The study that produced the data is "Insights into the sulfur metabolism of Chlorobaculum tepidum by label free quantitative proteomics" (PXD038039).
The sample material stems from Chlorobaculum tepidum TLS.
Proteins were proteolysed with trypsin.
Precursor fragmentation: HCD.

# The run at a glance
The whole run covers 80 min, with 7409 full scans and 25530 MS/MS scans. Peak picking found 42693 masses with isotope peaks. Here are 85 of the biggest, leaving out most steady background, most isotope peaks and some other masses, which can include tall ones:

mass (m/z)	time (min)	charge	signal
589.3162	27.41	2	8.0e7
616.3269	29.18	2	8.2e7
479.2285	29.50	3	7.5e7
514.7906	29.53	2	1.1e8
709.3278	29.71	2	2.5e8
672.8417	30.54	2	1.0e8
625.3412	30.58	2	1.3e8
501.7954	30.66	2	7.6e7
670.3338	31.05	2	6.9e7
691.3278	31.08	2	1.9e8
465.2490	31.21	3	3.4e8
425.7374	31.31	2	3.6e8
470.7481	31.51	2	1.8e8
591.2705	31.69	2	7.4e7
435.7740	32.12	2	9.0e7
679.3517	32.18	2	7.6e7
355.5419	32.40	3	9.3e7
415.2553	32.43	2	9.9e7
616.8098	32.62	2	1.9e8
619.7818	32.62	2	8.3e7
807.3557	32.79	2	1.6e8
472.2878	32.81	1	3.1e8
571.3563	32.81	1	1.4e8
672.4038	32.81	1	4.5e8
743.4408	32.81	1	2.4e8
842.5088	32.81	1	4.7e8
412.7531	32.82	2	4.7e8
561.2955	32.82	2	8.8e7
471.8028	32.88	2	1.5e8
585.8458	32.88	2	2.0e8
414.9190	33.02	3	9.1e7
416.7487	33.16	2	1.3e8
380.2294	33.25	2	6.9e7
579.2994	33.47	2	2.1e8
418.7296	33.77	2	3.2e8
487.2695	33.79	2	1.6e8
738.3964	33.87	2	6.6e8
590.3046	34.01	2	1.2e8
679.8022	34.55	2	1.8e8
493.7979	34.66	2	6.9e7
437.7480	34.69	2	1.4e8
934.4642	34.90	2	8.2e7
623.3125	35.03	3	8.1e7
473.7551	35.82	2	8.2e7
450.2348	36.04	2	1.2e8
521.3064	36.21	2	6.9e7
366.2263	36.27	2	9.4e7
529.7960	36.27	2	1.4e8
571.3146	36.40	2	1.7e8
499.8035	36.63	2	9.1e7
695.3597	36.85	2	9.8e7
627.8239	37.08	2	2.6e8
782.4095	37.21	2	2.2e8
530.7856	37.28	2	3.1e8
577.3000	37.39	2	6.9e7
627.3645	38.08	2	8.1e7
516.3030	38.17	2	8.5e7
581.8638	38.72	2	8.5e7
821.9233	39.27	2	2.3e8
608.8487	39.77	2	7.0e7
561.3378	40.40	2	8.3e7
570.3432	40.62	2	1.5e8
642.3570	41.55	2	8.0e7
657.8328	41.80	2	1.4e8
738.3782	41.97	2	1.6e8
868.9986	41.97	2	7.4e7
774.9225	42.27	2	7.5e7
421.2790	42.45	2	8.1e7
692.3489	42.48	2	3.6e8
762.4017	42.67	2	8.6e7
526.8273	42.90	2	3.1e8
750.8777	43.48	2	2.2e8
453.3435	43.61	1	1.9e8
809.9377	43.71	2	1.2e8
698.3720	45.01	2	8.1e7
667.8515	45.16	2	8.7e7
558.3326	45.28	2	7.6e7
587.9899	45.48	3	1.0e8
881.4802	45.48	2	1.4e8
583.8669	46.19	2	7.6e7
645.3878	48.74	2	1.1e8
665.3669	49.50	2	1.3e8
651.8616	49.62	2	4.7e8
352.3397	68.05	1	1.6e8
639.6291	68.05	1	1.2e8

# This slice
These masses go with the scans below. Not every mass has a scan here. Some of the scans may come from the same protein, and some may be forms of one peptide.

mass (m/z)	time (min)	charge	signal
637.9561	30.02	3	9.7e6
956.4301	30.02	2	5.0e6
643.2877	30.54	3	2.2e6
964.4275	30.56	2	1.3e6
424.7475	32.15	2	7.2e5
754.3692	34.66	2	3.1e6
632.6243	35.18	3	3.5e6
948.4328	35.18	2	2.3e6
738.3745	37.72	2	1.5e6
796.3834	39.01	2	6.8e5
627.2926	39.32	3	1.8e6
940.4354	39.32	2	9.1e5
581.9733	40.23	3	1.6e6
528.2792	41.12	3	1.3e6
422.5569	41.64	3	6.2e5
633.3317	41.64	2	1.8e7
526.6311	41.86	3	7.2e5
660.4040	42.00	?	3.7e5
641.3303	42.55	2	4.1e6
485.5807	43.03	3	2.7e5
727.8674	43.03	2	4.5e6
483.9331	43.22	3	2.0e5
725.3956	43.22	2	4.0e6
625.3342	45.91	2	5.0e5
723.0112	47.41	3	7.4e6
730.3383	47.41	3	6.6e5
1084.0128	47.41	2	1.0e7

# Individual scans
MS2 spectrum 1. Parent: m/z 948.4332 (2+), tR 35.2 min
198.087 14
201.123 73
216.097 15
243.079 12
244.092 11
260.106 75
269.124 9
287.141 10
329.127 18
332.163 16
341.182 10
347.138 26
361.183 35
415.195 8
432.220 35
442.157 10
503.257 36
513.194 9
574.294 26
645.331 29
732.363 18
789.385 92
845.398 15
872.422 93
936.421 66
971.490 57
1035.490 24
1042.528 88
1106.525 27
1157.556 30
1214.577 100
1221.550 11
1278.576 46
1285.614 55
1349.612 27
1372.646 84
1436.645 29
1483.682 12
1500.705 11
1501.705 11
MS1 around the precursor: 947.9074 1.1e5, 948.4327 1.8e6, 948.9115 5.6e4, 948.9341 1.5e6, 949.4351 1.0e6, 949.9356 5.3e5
Peptide: SIMQSAGDAVM(ox)GSAAAAGER
Certainty: near certain, 99%
Protein: Cell division protein FtsZ (ftsZ, Q8KGD8)
Interpreted peaks:
- y14-CH4SO, 1214.577
- y10-CH4SO, 872.422
- y9, 789.385
- y12-CH4SO, 1042.528
- y16-CH4SO, 1372.646
- int MQ, 260.106
- b2, 201.123
- y10, 936.421
- y11-CH4SO, 971.490
- y15-CH4SO, 1285.614
- y14, 1278.576
- y5, 503.257
- y4, 432.220
- y3, 361.183
- y13-CH4SO, 1157.556
- y16, 1436.645
- y7, 645.331
- y15, 1349.612
- y12, 1106.525
- int MQS, 347.138
- y6, 574.294
- y11, 1035.490
- y8, 732.363
- int MQS-H2O, 329.127
- b3, 332.163
- int QS, 216.097
- int QS-H2O, 198.087
- y17-CH4SO iso1, 1501.705
- y13, 1221.550
- y17-CH4SO, 1500.705
- int AGD, 244.092
- y4-NH3, 415.195

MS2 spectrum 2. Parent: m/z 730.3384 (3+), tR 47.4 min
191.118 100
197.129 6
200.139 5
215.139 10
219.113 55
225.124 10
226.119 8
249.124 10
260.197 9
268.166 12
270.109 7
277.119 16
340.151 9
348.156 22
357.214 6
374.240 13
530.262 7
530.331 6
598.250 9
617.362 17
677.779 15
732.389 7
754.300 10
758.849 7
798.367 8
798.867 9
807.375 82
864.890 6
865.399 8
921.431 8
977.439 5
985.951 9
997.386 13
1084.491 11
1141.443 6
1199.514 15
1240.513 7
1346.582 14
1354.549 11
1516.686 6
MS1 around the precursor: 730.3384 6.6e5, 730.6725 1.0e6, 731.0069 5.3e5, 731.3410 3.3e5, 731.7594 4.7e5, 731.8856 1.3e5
Peptide: AFELDPGLFDSDQDSGVNIK + a sodium ion in place of a proton (+21.982 Da) (site open)
Certainty: very likely, 90%
Protein: Cell division protein FtsZ (ftsZ, Q8KGD8)
Interpreted peaks:
- a2, 191.118
- y15^2, 807.375
- b2, 219.113
- b3, 348.156
- y6, 617.362
- int FE, 277.119
- y11, 1199.514
- y12, 1346.582
- y3, 374.240
- int PGL, 268.166
- y10, 1084.491
- int FE-CO, 249.124
- y15-NH3^2, 798.867
- y18^2, 985.951
- y2, 260.197
- y15-H2O^2, 798.367
- y16^2 iso1, 865.399
- y17^2, 921.431
- y14^2, 758.849
- int DPG, 270.109
- y7, 732.389
- int PGLFD, 530.262
- y3-NH3, 357.214
- y16^2, 864.890
- y5, 530.331
- y14, 1516.686
- y18-NH3^2, 977.439

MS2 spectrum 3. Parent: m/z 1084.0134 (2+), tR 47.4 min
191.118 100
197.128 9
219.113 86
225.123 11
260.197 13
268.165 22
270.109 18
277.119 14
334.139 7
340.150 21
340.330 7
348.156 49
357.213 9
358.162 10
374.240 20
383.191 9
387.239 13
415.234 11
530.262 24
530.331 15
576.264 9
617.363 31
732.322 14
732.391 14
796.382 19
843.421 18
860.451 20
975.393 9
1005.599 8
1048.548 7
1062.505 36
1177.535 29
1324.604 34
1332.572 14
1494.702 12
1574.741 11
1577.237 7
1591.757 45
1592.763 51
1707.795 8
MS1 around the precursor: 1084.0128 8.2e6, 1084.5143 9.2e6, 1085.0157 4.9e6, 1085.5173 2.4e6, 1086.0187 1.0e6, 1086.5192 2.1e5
Relative to scan 2, this peptide measures about 21.98 Da lighter. The peaks in common include that scan's b2, b3, y2, y3, y5, y6 and y7. Shifted by that mass, divided by the ion's charge: that scan's y10 to 1062.505, y11 to 1177.535, y12 to 1324.604, y14 to 1494.702, y15^2 to 796.382.
Peptide: AFELDPGLFDSDQDSGVNIK
Certainty: near certain, 99%
Protein: Cell division protein FtsZ (ftsZ, Q8KGD8)
Interpreted peaks:
- a2, 191.118
- b2, 219.113
- y15 iso1, 1592.763
- b3, 348.156
- y15, 1591.757
- y10, 1062.505
- y12, 1324.604
- y6, 617.363
- y11, 1177.535
- int PGLFD, 530.262
- int PGL, 268.165
- int ELD-H2O, 340.150
- y3, 374.240
- y8, 860.451
- y15^2, 796.382
- int DPG, 270.109
- b8, 843.421
- y5, 530.331
- y7, 732.391
- int FE, 277.119
- y2, 260.197
- y14, 1494.702
- int PGLF, 415.234
- y15-NH3, 1574.741
- int ELD, 358.162
- b5, 576.264
- int LDPG, 383.191
- y3-NH3, 357.213

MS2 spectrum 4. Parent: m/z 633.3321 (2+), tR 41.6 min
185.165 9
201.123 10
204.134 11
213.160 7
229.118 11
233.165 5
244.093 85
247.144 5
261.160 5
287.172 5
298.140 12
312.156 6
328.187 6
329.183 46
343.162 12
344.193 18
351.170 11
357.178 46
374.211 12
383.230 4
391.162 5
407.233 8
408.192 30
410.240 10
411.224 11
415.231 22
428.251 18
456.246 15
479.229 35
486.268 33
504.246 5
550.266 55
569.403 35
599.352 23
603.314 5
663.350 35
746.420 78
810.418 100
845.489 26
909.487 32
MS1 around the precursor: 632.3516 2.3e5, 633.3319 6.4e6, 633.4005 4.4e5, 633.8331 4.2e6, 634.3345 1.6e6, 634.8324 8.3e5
Peptide: GADLVFIAAGM(ox)GK
Certainty: near certain, 99%
Protein: Cell division protein FtsZ (ftsZ, Q8KGD8)
Interpreted peaks:
- y8, 810.418
- b3, 244.093
- y8-CH4SO, 746.420
- y6, 550.266
- a4, 329.183
- b4, 357.178
- y7, 663.350
- y5, 479.229
- y6-CH4SO, 486.268
- y9, 909.487
- y4, 408.192
- y9-CH4SO, 845.489
- y7-CH4SO, 599.352
- y5-CH4SO, 415.231
- a5, 428.251
- y4-CH4SO, 344.193
- b5, 456.246
- y3, 351.170
- y2, 204.134
- int DL, 229.118
- int DL-CO, 201.123
- int LV-CO, 185.165
- int LV, 213.160
- int DLV, 328.187
- y4-NH3, 391.162
- y3-CH4SO, 287.172
- b6, 603.314
- int VF, 247.144
- int FI-CO, 233.165
- int FI, 261.160

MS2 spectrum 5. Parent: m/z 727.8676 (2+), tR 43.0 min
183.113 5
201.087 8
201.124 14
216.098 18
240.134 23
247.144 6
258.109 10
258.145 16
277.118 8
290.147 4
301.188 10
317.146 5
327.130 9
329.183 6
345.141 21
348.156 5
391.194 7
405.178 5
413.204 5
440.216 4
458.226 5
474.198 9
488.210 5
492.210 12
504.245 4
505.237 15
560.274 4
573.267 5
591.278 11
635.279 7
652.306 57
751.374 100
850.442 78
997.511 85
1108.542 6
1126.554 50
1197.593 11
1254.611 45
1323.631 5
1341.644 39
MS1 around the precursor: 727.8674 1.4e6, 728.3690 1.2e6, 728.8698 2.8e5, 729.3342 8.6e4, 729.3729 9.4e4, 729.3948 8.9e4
Peptide: ISGAEFVVFNTDR
Certainty: near certain, 99%
Protein: Cell division protein FtsZ (ftsZ, Q8KGD8)
Interpreted peaks:
- y6, 751.374
- y8, 997.511
- y7, 850.442
- y5, 652.306
- y9, 1126.554
- y11, 1254.611
- y12, 1341.644
- b3-H2O, 240.134
- int SGAE, 345.141
- int NT, 216.098
- b3, 258.145
- y4, 505.237
- b2, 201.124
- y10, 1197.593
- a4, 301.188
- int GAE, 258.109
- int EF, 277.118
- int AE, 201.087
- y3, 391.194
- y5-NH3, 635.279
- y9-H2O, 1108.542
- b4, 329.183
- int FV, 247.144
- int AEF, 348.156
- b2-H2O, 183.113
- y4-NH3, 488.210
- b5, 458.226
- y12-H2O, 1323.631
- int GAEF, 405.178
- b5-H2O, 440.216
- y2, 290.147

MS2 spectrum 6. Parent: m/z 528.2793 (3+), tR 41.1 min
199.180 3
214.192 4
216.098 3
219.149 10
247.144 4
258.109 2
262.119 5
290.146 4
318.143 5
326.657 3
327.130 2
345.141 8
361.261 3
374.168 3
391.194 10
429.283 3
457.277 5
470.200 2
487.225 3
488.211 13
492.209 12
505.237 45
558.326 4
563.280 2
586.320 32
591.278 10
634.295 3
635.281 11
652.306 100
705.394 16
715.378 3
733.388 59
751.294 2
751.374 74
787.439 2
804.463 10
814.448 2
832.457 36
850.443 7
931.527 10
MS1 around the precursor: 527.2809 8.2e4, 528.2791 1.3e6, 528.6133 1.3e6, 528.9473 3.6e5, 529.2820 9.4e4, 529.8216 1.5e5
Relative to scan 5, the neutral mass is about 128.10 Da heavier. The peaks in common include that scan's y2, y3, y4, y5, y6 and y7. Shifted by that mass: that scan's b4 to 457.277 (b5 here), b5 to 586.320 (b6 here).
Peptide: KISGAEFVVFNTDR
Certainty: near certain, 99%
Protein: Cell division protein FtsZ (ftsZ, Q8KGD8)
Interpreted peaks:
- y5, 652.306
- y6, 751.374
- b7, 733.388
- y4, 505.237
- b8, 832.457
- b6, 586.320
- a7, 705.394
- y4-NH3, 488.211
- y5-NH3, 635.281
- b9, 931.527
- a8, 804.463
- int FV-CO, 219.149
- y3, 391.194
- int SGAE, 345.141
- y7, 850.443
- b5, 457.277
- int FN, 262.119
- y5-NH3^2, 318.143
- int FV, 247.144
- y2, 290.146
- a6, 558.326
- a2, 214.192
- int NT, 216.098
- y5^2, 326.657
- b7-H2O, 715.378
- y3-NH3, 374.168
- y5-H2O, 634.295
- a5, 429.283
- y4-H2O, 487.225
- b8-H2O, 814.448
- int GAE, 258.109

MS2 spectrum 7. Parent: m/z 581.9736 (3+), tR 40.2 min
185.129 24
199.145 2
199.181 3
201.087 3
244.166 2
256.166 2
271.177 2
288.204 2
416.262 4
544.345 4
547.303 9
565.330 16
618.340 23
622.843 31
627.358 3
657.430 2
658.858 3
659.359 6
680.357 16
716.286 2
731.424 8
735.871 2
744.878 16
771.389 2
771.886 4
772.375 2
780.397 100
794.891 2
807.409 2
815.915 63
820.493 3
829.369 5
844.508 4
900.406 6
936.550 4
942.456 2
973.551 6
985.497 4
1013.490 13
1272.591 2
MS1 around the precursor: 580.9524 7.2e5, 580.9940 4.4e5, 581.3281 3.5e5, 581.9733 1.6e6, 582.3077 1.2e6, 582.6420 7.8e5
Peptide: LAAEDDRELIAMQLR
Certainty: near certain, 99%
Protein: Cell division protein FtsZ (ftsZ, Q8KGD8)
Interpreted peaks:
- y13^2, 780.397
- y14^2, 815.915
- y10^2, 622.843
- b2, 185.129
- y5, 618.340
- y9^2, 565.330
- y11^2, 680.357
- y12^2, 744.878
- b9, 1013.490
- y4, 547.303
- y6, 731.424
- b8, 900.406
- y8, 973.551
- y3, 416.262
- y13-NH3^2, 771.886
- a9, 985.497
- y7, 844.508
- int AE, 201.087
- y12-H2O^2, 735.871
- y14-NH3^2, 807.409
- b3, 256.166
- y2-NH3, 271.177
- y2, 288.204
- y13-H2O^2, 771.389

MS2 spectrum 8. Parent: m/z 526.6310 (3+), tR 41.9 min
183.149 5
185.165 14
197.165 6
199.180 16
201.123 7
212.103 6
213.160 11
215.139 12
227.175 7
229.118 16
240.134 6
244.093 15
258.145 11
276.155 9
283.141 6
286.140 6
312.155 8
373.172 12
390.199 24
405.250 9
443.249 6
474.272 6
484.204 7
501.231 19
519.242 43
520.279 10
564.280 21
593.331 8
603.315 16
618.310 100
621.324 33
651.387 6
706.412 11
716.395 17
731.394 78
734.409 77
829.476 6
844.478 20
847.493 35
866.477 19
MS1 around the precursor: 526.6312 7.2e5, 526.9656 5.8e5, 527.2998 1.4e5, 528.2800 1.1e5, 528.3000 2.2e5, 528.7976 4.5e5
Peptide: KYIDTLIIVENEK
Certainty: near certain, 99%
Protein: Cell division protein FtsZ (ftsZ, Q8KGD8)
Interpreted peaks:
- y5, 618.310
- y6, 731.394
- b6, 734.409
- y4, 519.242
- b7, 847.493
- b5, 621.324
- y3, 390.199
- y7, 844.478
- y4-H2O, 501.231
- b12^2, 716.395
- b5-H2O, 603.315
- int LI-CO, 199.180
- int ID, 229.118
- int EN, 244.093
- int IV-CO, 185.165
- y3-NH3, 373.172
- int TL, 215.139
- y2-H2O, 258.145
- a6, 706.412
- int IV, 213.160
- b4, 520.279
- y2, 276.155
- b3, 405.250
- a5, 593.331
- int ID-CO, 201.123
- int LI, 227.175
- b7-H2O, 829.476
- int IDTL, 443.249

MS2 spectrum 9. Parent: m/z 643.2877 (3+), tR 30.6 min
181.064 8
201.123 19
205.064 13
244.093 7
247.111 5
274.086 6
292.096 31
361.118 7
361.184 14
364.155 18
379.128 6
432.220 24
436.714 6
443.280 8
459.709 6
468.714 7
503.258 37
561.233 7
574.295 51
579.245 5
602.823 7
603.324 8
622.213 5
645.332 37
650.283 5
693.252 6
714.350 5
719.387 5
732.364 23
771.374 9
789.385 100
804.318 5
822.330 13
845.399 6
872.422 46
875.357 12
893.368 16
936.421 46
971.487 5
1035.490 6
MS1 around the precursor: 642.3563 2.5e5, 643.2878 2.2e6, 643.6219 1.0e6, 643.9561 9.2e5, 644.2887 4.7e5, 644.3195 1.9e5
Against scan 1, the neutral mass is about 31.99 Da heavier. The peaks in common include scan 1's y4, y5, y6, y7, y8, y9, y10 and y11. Shifted by that mass: scan 1's b3 to 364.155.
Peptide: SIM(diox)QSAGDAVM(ox)GSAAAAGER
Certainty: very likely, 90%
Protein: Cell division protein FtsZ (ftsZ, Q8KGD8)
Interpreted peaks:
- y9, 789.385
- y6, 574.295
- y10-CH4SO, 872.422
- y10, 936.421
- y7, 645.332
- y5, 503.258
- int M(diox)Q, 292.096
- y4, 432.220
- y8, 732.364
- b2, 201.123
- b3, 364.155
- b9, 893.368
- y3, 361.184
- int M(ox)G, 205.064
- b8, 822.330
- b9-H2O, 875.357
- y9-H2O, 771.374
- int AGD, 244.093
- b5-H2O, 561.233
- y10^2, 468.714
- int M(diox)QS-H2O, 361.118
- y10-CH4SO^2, 436.714
- int M(diox)QS, 379.128
- y10-H2O^2, 459.709
- y11, 1035.490
- y11-CH4SO, 971.487
- b5, 579.245
- y8-H2O, 714.350
- int VM(ox), 247.111
- b8-H2O, 804.318
- b6, 650.283

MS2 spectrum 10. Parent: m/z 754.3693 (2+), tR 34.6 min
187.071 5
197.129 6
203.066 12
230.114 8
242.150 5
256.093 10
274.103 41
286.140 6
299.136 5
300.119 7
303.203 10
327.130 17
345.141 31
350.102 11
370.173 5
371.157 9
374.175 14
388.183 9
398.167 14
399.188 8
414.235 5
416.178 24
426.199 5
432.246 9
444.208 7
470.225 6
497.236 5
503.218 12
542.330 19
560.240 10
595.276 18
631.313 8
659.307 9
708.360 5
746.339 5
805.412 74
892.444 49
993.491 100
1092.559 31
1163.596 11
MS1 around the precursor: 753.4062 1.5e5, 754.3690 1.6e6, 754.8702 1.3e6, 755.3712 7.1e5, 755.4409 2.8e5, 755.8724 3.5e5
Peptide: AASDAVTSPLM(diox)EGVK
Certainty: very likely, 90%
Protein: Cell division protein FtsZ (ftsZ, Q8KGD8)
Interpreted peaks:
- y9, 993.491
- y7, 805.412
- y8, 892.444
- int ASD, 274.103
- b4, 345.141
- y10, 1092.559
- b5, 416.178
- y5, 595.276
- b4-H2O, 327.130
- b5-H2O, 398.167
- int PLM(diox), 374.175
- int PLM(diox)E, 503.218
- int SD, 203.066
- int M(diox)EG, 350.102
- y11, 1163.596
- int PLM(diox)EG, 560.240
- int ASD-H2O, 256.093
- y3, 303.203
- y4, 432.246
- int PLM(diox)EGV, 659.307
- a5, 388.183
- b3, 230.114
- int DAV, 286.140
- b6-H2O, 497.236
- y6, 708.360
- y4-H2O, 414.235
- int DA, 187.071

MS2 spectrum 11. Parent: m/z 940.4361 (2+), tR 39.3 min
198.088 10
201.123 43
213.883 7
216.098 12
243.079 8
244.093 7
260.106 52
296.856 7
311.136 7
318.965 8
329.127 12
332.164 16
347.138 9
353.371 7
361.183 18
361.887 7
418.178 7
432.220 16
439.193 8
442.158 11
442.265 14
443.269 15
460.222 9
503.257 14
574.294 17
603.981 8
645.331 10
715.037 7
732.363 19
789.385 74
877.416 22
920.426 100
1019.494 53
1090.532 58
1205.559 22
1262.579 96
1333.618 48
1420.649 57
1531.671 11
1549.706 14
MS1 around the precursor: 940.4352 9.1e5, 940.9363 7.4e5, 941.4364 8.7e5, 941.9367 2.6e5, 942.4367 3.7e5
Compared with scan 1, the neutral mass is about 15.99 Da lighter. Shared peaks include that scan's b3, y3, y4, y5, y6, y7, y8 and y9. Moved by the same mass: that scan's y10 to 920.426, y11 to 1019.494, y12 to 1090.532, y13 to 1205.559, y14 to 1262.579.
Peptide: SIMQSAGDAVMGSAAAAGER
Certainty: near certain, 99%
Protein: Cell division protein FtsZ (ftsZ, Q8KGD8)
Interpreted peaks:
- y10, 920.426
- y14, 1262.579
- y9, 789.385
- y12, 1090.532
- y16, 1420.649
- y11, 1019.494
- int MQ, 260.106
- y15, 1333.618
- b2, 201.123
- y13, 1205.559
- y8, 732.363
- y3, 361.183
- y6, 574.294
- b3, 332.164
- y4, 432.220
- y5, 503.257
- int MQS-H2O, 329.127
- int QS, 216.098
- y17-NH3, 1531.671
- y7, 645.331
- int QS-H2O, 198.088
- int MQS, 347.138
- b4, 460.222
- int MQSA, 418.178
- int AGD, 244.093

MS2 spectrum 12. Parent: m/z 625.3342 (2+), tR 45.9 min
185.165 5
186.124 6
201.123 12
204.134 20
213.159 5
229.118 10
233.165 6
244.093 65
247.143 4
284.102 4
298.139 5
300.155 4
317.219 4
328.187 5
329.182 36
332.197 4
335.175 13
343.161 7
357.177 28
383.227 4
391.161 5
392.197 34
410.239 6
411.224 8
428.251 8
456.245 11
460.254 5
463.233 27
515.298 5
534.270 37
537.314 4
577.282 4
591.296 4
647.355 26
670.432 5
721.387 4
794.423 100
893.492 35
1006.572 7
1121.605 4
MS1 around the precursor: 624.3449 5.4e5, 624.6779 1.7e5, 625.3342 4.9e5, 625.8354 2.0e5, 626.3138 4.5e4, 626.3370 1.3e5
Compared with scan 4, the neutral mass is about 16.00 Da lighter. Recurring here: scan 4's b3, b4, b5 and y2. Moved by the same mass: that scan's y3 to 335.175, y4 to 392.197, y5 to 463.233, y6 to 534.270, y7 to 647.355.
Peptide: GADLVFIAAGMGK
Certainty: near certain, 99%
Protein: Cell division protein FtsZ (ftsZ, Q8KGD8)
Interpreted peaks:
- y8, 794.423
- b3, 244.093
- y6, 534.270
- a4, 329.182
- y9, 893.492
- y4, 392.197
- b4, 357.177
- y5, 463.233
- y7, 647.355
- y2, 204.134
- y3, 335.175
- int DL-CO, 201.123
- b5, 456.245
- int DL, 229.118
- a5, 428.251
- y10, 1006.572
- y2-H2O, 186.124
- int LV, 213.159
- int DLV, 328.187
- int LV-CO, 185.165
- y11, 1121.605
- int ADL, 300.155
- int VF, 247.143
- int FIA, 332.197

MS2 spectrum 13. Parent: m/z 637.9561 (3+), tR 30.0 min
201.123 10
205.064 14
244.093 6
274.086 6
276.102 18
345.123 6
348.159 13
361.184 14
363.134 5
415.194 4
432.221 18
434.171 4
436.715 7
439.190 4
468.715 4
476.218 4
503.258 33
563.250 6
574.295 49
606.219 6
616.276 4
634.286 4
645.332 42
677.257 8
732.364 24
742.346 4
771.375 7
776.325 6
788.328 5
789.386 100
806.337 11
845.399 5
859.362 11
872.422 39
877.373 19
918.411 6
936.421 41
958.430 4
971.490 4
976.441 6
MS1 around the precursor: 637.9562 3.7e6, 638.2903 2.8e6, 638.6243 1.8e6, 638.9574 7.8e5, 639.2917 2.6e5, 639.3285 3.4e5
Relative to scan 1, the neutral mass is about 15.99 Da heavier. Shared peaks include scan 1's y3, y4, y5, y6, y7, y8, y9 and y10. Shifted by that mass: scan 1's b3 to 348.159.
Peptide: SIM(ox)QSAGDAVM(ox)GSAAAAGER
Certainty: near certain, 99%
Protein: Cell division protein FtsZ (ftsZ, Q8KGD8)
Interpreted peaks:
- y9, 789.386
- y6, 574.295
- y7, 645.332
- y10, 936.421
- y10-CH4SO, 872.422
- y5, 503.258
- y8, 732.364
- b9, 877.373
- int M(ox)Q, 276.102
- y4, 432.221
- y3, 361.184
- int M(ox)G, 205.064
- b3, 348.159
- b9-H2O, 859.362
- b8, 806.337
- b2, 201.123
- y9-H2O, 771.375
- y10-CH4SO^2, 436.715
- int AGD, 244.093
- b10, 976.441
- y10-H2O, 918.411
- b5, 563.250
- int M(ox)QS-H2O, 345.123
- int M(ox)QS, 363.134
- b8-H2O, 788.328
- b6, 634.286
- b4, 476.218
- b6-H2O, 616.276
- b10-H2O, 958.430
- y10^2, 468.715
- int M(ox)QSA, 434.171
- y4-NH3, 415.194
- y11-CH4SO, 971.490

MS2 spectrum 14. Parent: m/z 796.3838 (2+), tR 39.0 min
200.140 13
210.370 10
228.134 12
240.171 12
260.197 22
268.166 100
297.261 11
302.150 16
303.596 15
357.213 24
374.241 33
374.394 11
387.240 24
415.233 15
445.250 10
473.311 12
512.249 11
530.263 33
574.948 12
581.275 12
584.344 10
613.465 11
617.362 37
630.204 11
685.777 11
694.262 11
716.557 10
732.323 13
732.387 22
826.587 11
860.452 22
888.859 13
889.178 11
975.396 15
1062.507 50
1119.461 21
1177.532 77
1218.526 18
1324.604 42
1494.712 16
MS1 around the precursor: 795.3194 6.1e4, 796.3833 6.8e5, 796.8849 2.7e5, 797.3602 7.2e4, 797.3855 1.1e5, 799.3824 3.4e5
Against scan 3, the neutral mass is about 575.26 Da lighter. Shared peaks include scan 3's y3, y6, y7, y8, y10, y11, y12 and y14. Moved by the same mass: scan 3's b8 to 268.166 (b3 here).
Peptide: PGLFDSDQDSGVNIK
Certainty: near certain, 99%
Protein: Cell division protein FtsZ (ftsZ, Q8KGD8)
Interpreted peaks:
- b3, 268.166
- y11, 1177.532
- y10, 1062.507
- y12, 1324.604
- y6, 617.362
- y3, 374.241
- b5, 530.263
- y3-NH3, 357.213
- a4, 387.240
- y8, 860.452
- y2, 260.197
- y7, 732.387
- b11, 1119.461
- b12, 1218.526
- y14, 1494.712
- b4, 415.233
- b9, 975.396
- b7, 732.323
- int NI-CO, 200.140
- y4, 473.311
- int NI, 228.134
- a3, 240.171
- b5-H2O, 512.249

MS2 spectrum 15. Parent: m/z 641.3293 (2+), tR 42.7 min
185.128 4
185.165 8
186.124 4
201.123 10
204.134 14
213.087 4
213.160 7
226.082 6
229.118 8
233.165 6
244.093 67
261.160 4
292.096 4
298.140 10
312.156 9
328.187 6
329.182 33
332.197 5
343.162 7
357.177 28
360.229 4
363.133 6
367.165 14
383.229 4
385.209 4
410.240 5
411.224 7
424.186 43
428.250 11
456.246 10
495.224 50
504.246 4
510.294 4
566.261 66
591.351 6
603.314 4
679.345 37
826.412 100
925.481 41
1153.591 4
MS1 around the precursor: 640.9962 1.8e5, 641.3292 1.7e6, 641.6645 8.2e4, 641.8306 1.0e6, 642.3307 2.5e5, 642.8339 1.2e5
Relative to scan 12, this peptide measures about 31.99 Da heavier. Shared peaks include scan 12's b3, b4, b5 and y2. Shifted by that mass: that scan's y3 to 367.165, y4 to 424.186, y5 to 495.224, y6 to 566.261, y7 to 679.345.
Peptide: GADLVFIAAGM(diox)GK
Certainty: very likely, 90%
Protein: Cell division protein FtsZ (ftsZ, Q8KGD8)
Interpreted peaks:
- y8, 826.412
- b3, 244.093
- y6, 566.261
- y5, 495.224
- y4, 424.186
- y9, 925.481
- y7, 679.345
- a4, 329.182
- b4, 357.177
- y2, 204.134
- y3, 367.165
- a5, 428.250
- b5, 456.246
- int DL-CO, 201.123
- int DL, 229.118
- int LV-CO, 185.165
- int LV, 213.160
- int AAGM(diox), 363.133
- int DLV, 328.187
- int FI-CO, 233.165
- b3-H2O, 226.082
- int FIA, 332.197
- y11, 1153.591
- y2-H2O, 186.124
- int AGM(diox), 292.096
- b6, 603.314
- int IA, 185.128
- int LVF, 360.229
- int FI, 261.160

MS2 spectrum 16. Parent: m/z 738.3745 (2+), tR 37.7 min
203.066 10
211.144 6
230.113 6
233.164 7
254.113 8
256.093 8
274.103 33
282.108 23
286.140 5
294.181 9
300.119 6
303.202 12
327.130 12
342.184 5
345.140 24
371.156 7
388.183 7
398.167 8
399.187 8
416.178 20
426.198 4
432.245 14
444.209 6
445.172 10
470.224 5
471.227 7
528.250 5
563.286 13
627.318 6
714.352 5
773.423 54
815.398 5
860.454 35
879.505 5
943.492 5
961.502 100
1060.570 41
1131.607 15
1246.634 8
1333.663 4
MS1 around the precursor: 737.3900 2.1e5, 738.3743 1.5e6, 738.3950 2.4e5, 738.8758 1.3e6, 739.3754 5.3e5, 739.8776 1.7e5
Relative to scan 10, the neutral mass is about 31.99 Da lighter. Recurring here: that scan's b3, b4, b5, y3 and y4. Shifted by that mass: scan 10's y5 to 563.286, y7 to 773.423, y8 to 860.454, y9 to 961.502, y10 to 1060.570.
Peptide: AASDAVTSPLMEGVK
Certainty: near certain, 99%
Protein: Cell division protein FtsZ (ftsZ, Q8KGD8)
Interpreted peaks:
- y9, 961.502
- y7, 773.423
- y10, 1060.570
- y8, 860.454
- int ASD, 274.103
- b4, 345.140
- b5, 416.178
- y11, 1131.607
- y4, 432.245
- y5, 563.286
- b4-H2O, 327.130
- y3, 303.202
- int SD, 203.066
- int ASD-H2O, 256.093
- b5-H2O, 398.167
- y12, 1246.634
- a5, 388.183
- int PLME, 471.227
- b3, 230.113
- int PL, 211.144
- int PLMEGV, 627.318
- y9-H2O, 943.492
- int PLM, 342.184
- int DAV, 286.140
- int PLMEG, 528.250
- y13, 1333.663

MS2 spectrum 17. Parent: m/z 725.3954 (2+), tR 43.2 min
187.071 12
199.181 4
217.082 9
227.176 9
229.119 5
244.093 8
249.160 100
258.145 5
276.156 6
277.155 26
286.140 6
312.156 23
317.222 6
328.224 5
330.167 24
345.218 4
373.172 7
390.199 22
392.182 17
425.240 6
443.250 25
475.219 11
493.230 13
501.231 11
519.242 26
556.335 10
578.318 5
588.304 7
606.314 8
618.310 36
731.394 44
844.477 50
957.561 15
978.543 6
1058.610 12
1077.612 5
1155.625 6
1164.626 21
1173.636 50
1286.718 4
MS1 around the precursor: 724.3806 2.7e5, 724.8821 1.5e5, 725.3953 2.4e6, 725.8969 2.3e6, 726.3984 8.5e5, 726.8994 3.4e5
Against scan 8, this peptide measures about 128.09 Da lighter. Shared peaks include that scan's y2, y3, y4, y5, y6 and y7. Shifted by that mass: that scan's b3 to 277.155 (b2 here), b4 to 392.182 (b3 here), b5 to 493.230 (b4 here), b6 to 606.314 (b5 here).
Peptide: YIDTLIIVENEK
Certainty: near certain, 99%
Protein: Cell division protein FtsZ (ftsZ, Q8KGD8)
Interpreted peaks:
- a2, 249.160
- y7, 844.477
- y10, 1173.636
- y6, 731.394
- y5, 618.310
- y4, 519.242
- b2, 277.155
- int IDTL, 443.250
- int IDT, 330.167
- int IDT-H2O, 312.156
- y3, 390.199
- b3, 392.182
- y8, 957.561
- b4, 493.230
- y9, 1058.610
- y4-H2O, 501.231
- b4-H2O, 475.219
- int DT, 217.082
- int LI, 227.176
- b5, 606.314
- int EN, 244.093
- b5-H2O, 588.304
- y3-NH3, 373.172
- y10-H2O, 1155.625
- y2, 276.156
- y2-H2O, 258.145
- y10-H2O^2, 578.318
- int ID, 229.119
- int TLI, 328.224
- y11, 1286.718
- int LI-CO, 199.181

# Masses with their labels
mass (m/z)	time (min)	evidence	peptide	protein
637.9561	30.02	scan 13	SIM(ox)QSAGDAVM(ox)GSAAAAGER	ftsZ
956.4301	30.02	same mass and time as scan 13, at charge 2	SIM(ox)QSAGDAVM(ox)GSAAAAGER	ftsZ
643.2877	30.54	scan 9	SIM(diox)QSAGDAVM(ox)GSAAAAGER	ftsZ
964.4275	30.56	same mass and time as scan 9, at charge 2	SIM(diox)QSAGDAVM(ox)GSAAAAGER	ftsZ
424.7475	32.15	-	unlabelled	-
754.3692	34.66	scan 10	AASDAVTSPLM(diox)EGVK	ftsZ
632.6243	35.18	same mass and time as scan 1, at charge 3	SIMQSAGDAVM(ox)GSAAAAGER	ftsZ
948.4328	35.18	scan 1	SIMQSAGDAVM(ox)GSAAAAGER	ftsZ
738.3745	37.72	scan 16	AASDAVTSPLMEGVK	ftsZ
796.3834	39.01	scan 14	PGLFDSDQDSGVNIK	ftsZ
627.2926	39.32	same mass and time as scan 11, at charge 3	SIMQSAGDAVMGSAAAAGER	ftsZ
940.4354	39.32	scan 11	SIMQSAGDAVMGSAAAAGER	ftsZ
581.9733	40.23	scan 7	LAAEDDRELIAMQLR	ftsZ
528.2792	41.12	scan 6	KISGAEFVVFNTDR	ftsZ
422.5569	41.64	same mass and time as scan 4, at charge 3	GADLVFIAAGM(ox)GK	ftsZ
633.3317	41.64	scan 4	GADLVFIAAGM(ox)GK	ftsZ
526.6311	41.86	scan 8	KYIDTLIIVENEK	ftsZ
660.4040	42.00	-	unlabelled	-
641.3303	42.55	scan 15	GADLVFIAAGM(diox)GK	ftsZ
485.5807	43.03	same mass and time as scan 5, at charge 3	ISGAEFVVFNTDR	ftsZ
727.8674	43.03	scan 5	ISGAEFVVFNTDR	ftsZ
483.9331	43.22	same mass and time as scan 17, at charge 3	YIDTLIIVENEK	ftsZ
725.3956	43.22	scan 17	YIDTLIIVENEK	ftsZ
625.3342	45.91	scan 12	GADLVFIAAGMGK	ftsZ
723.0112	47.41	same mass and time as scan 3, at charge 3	AFELDPGLFDSDQDSGVNIK	ftsZ
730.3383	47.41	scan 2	AFELDPGLFDSDQDSGVNIK and a sodium ion in place of a proton (+21.982 Da), position not fixed by the fragments	ftsZ
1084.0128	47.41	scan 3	AFELDPGLFDSDQDSGVNIK	ftsZ

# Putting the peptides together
- Scans 1, 2, 3, 4, 5, 6, 7, 8, 9, 10, 11, 12, 13, 14, 15, 16 and 17: 10 peptides of Cell division protein FtsZ (ftsZ, Q8KGD8). These scans cover residues 2-21, 40-53, 86-113, 162-174, 222-241 and 246-260 of its 434 residues.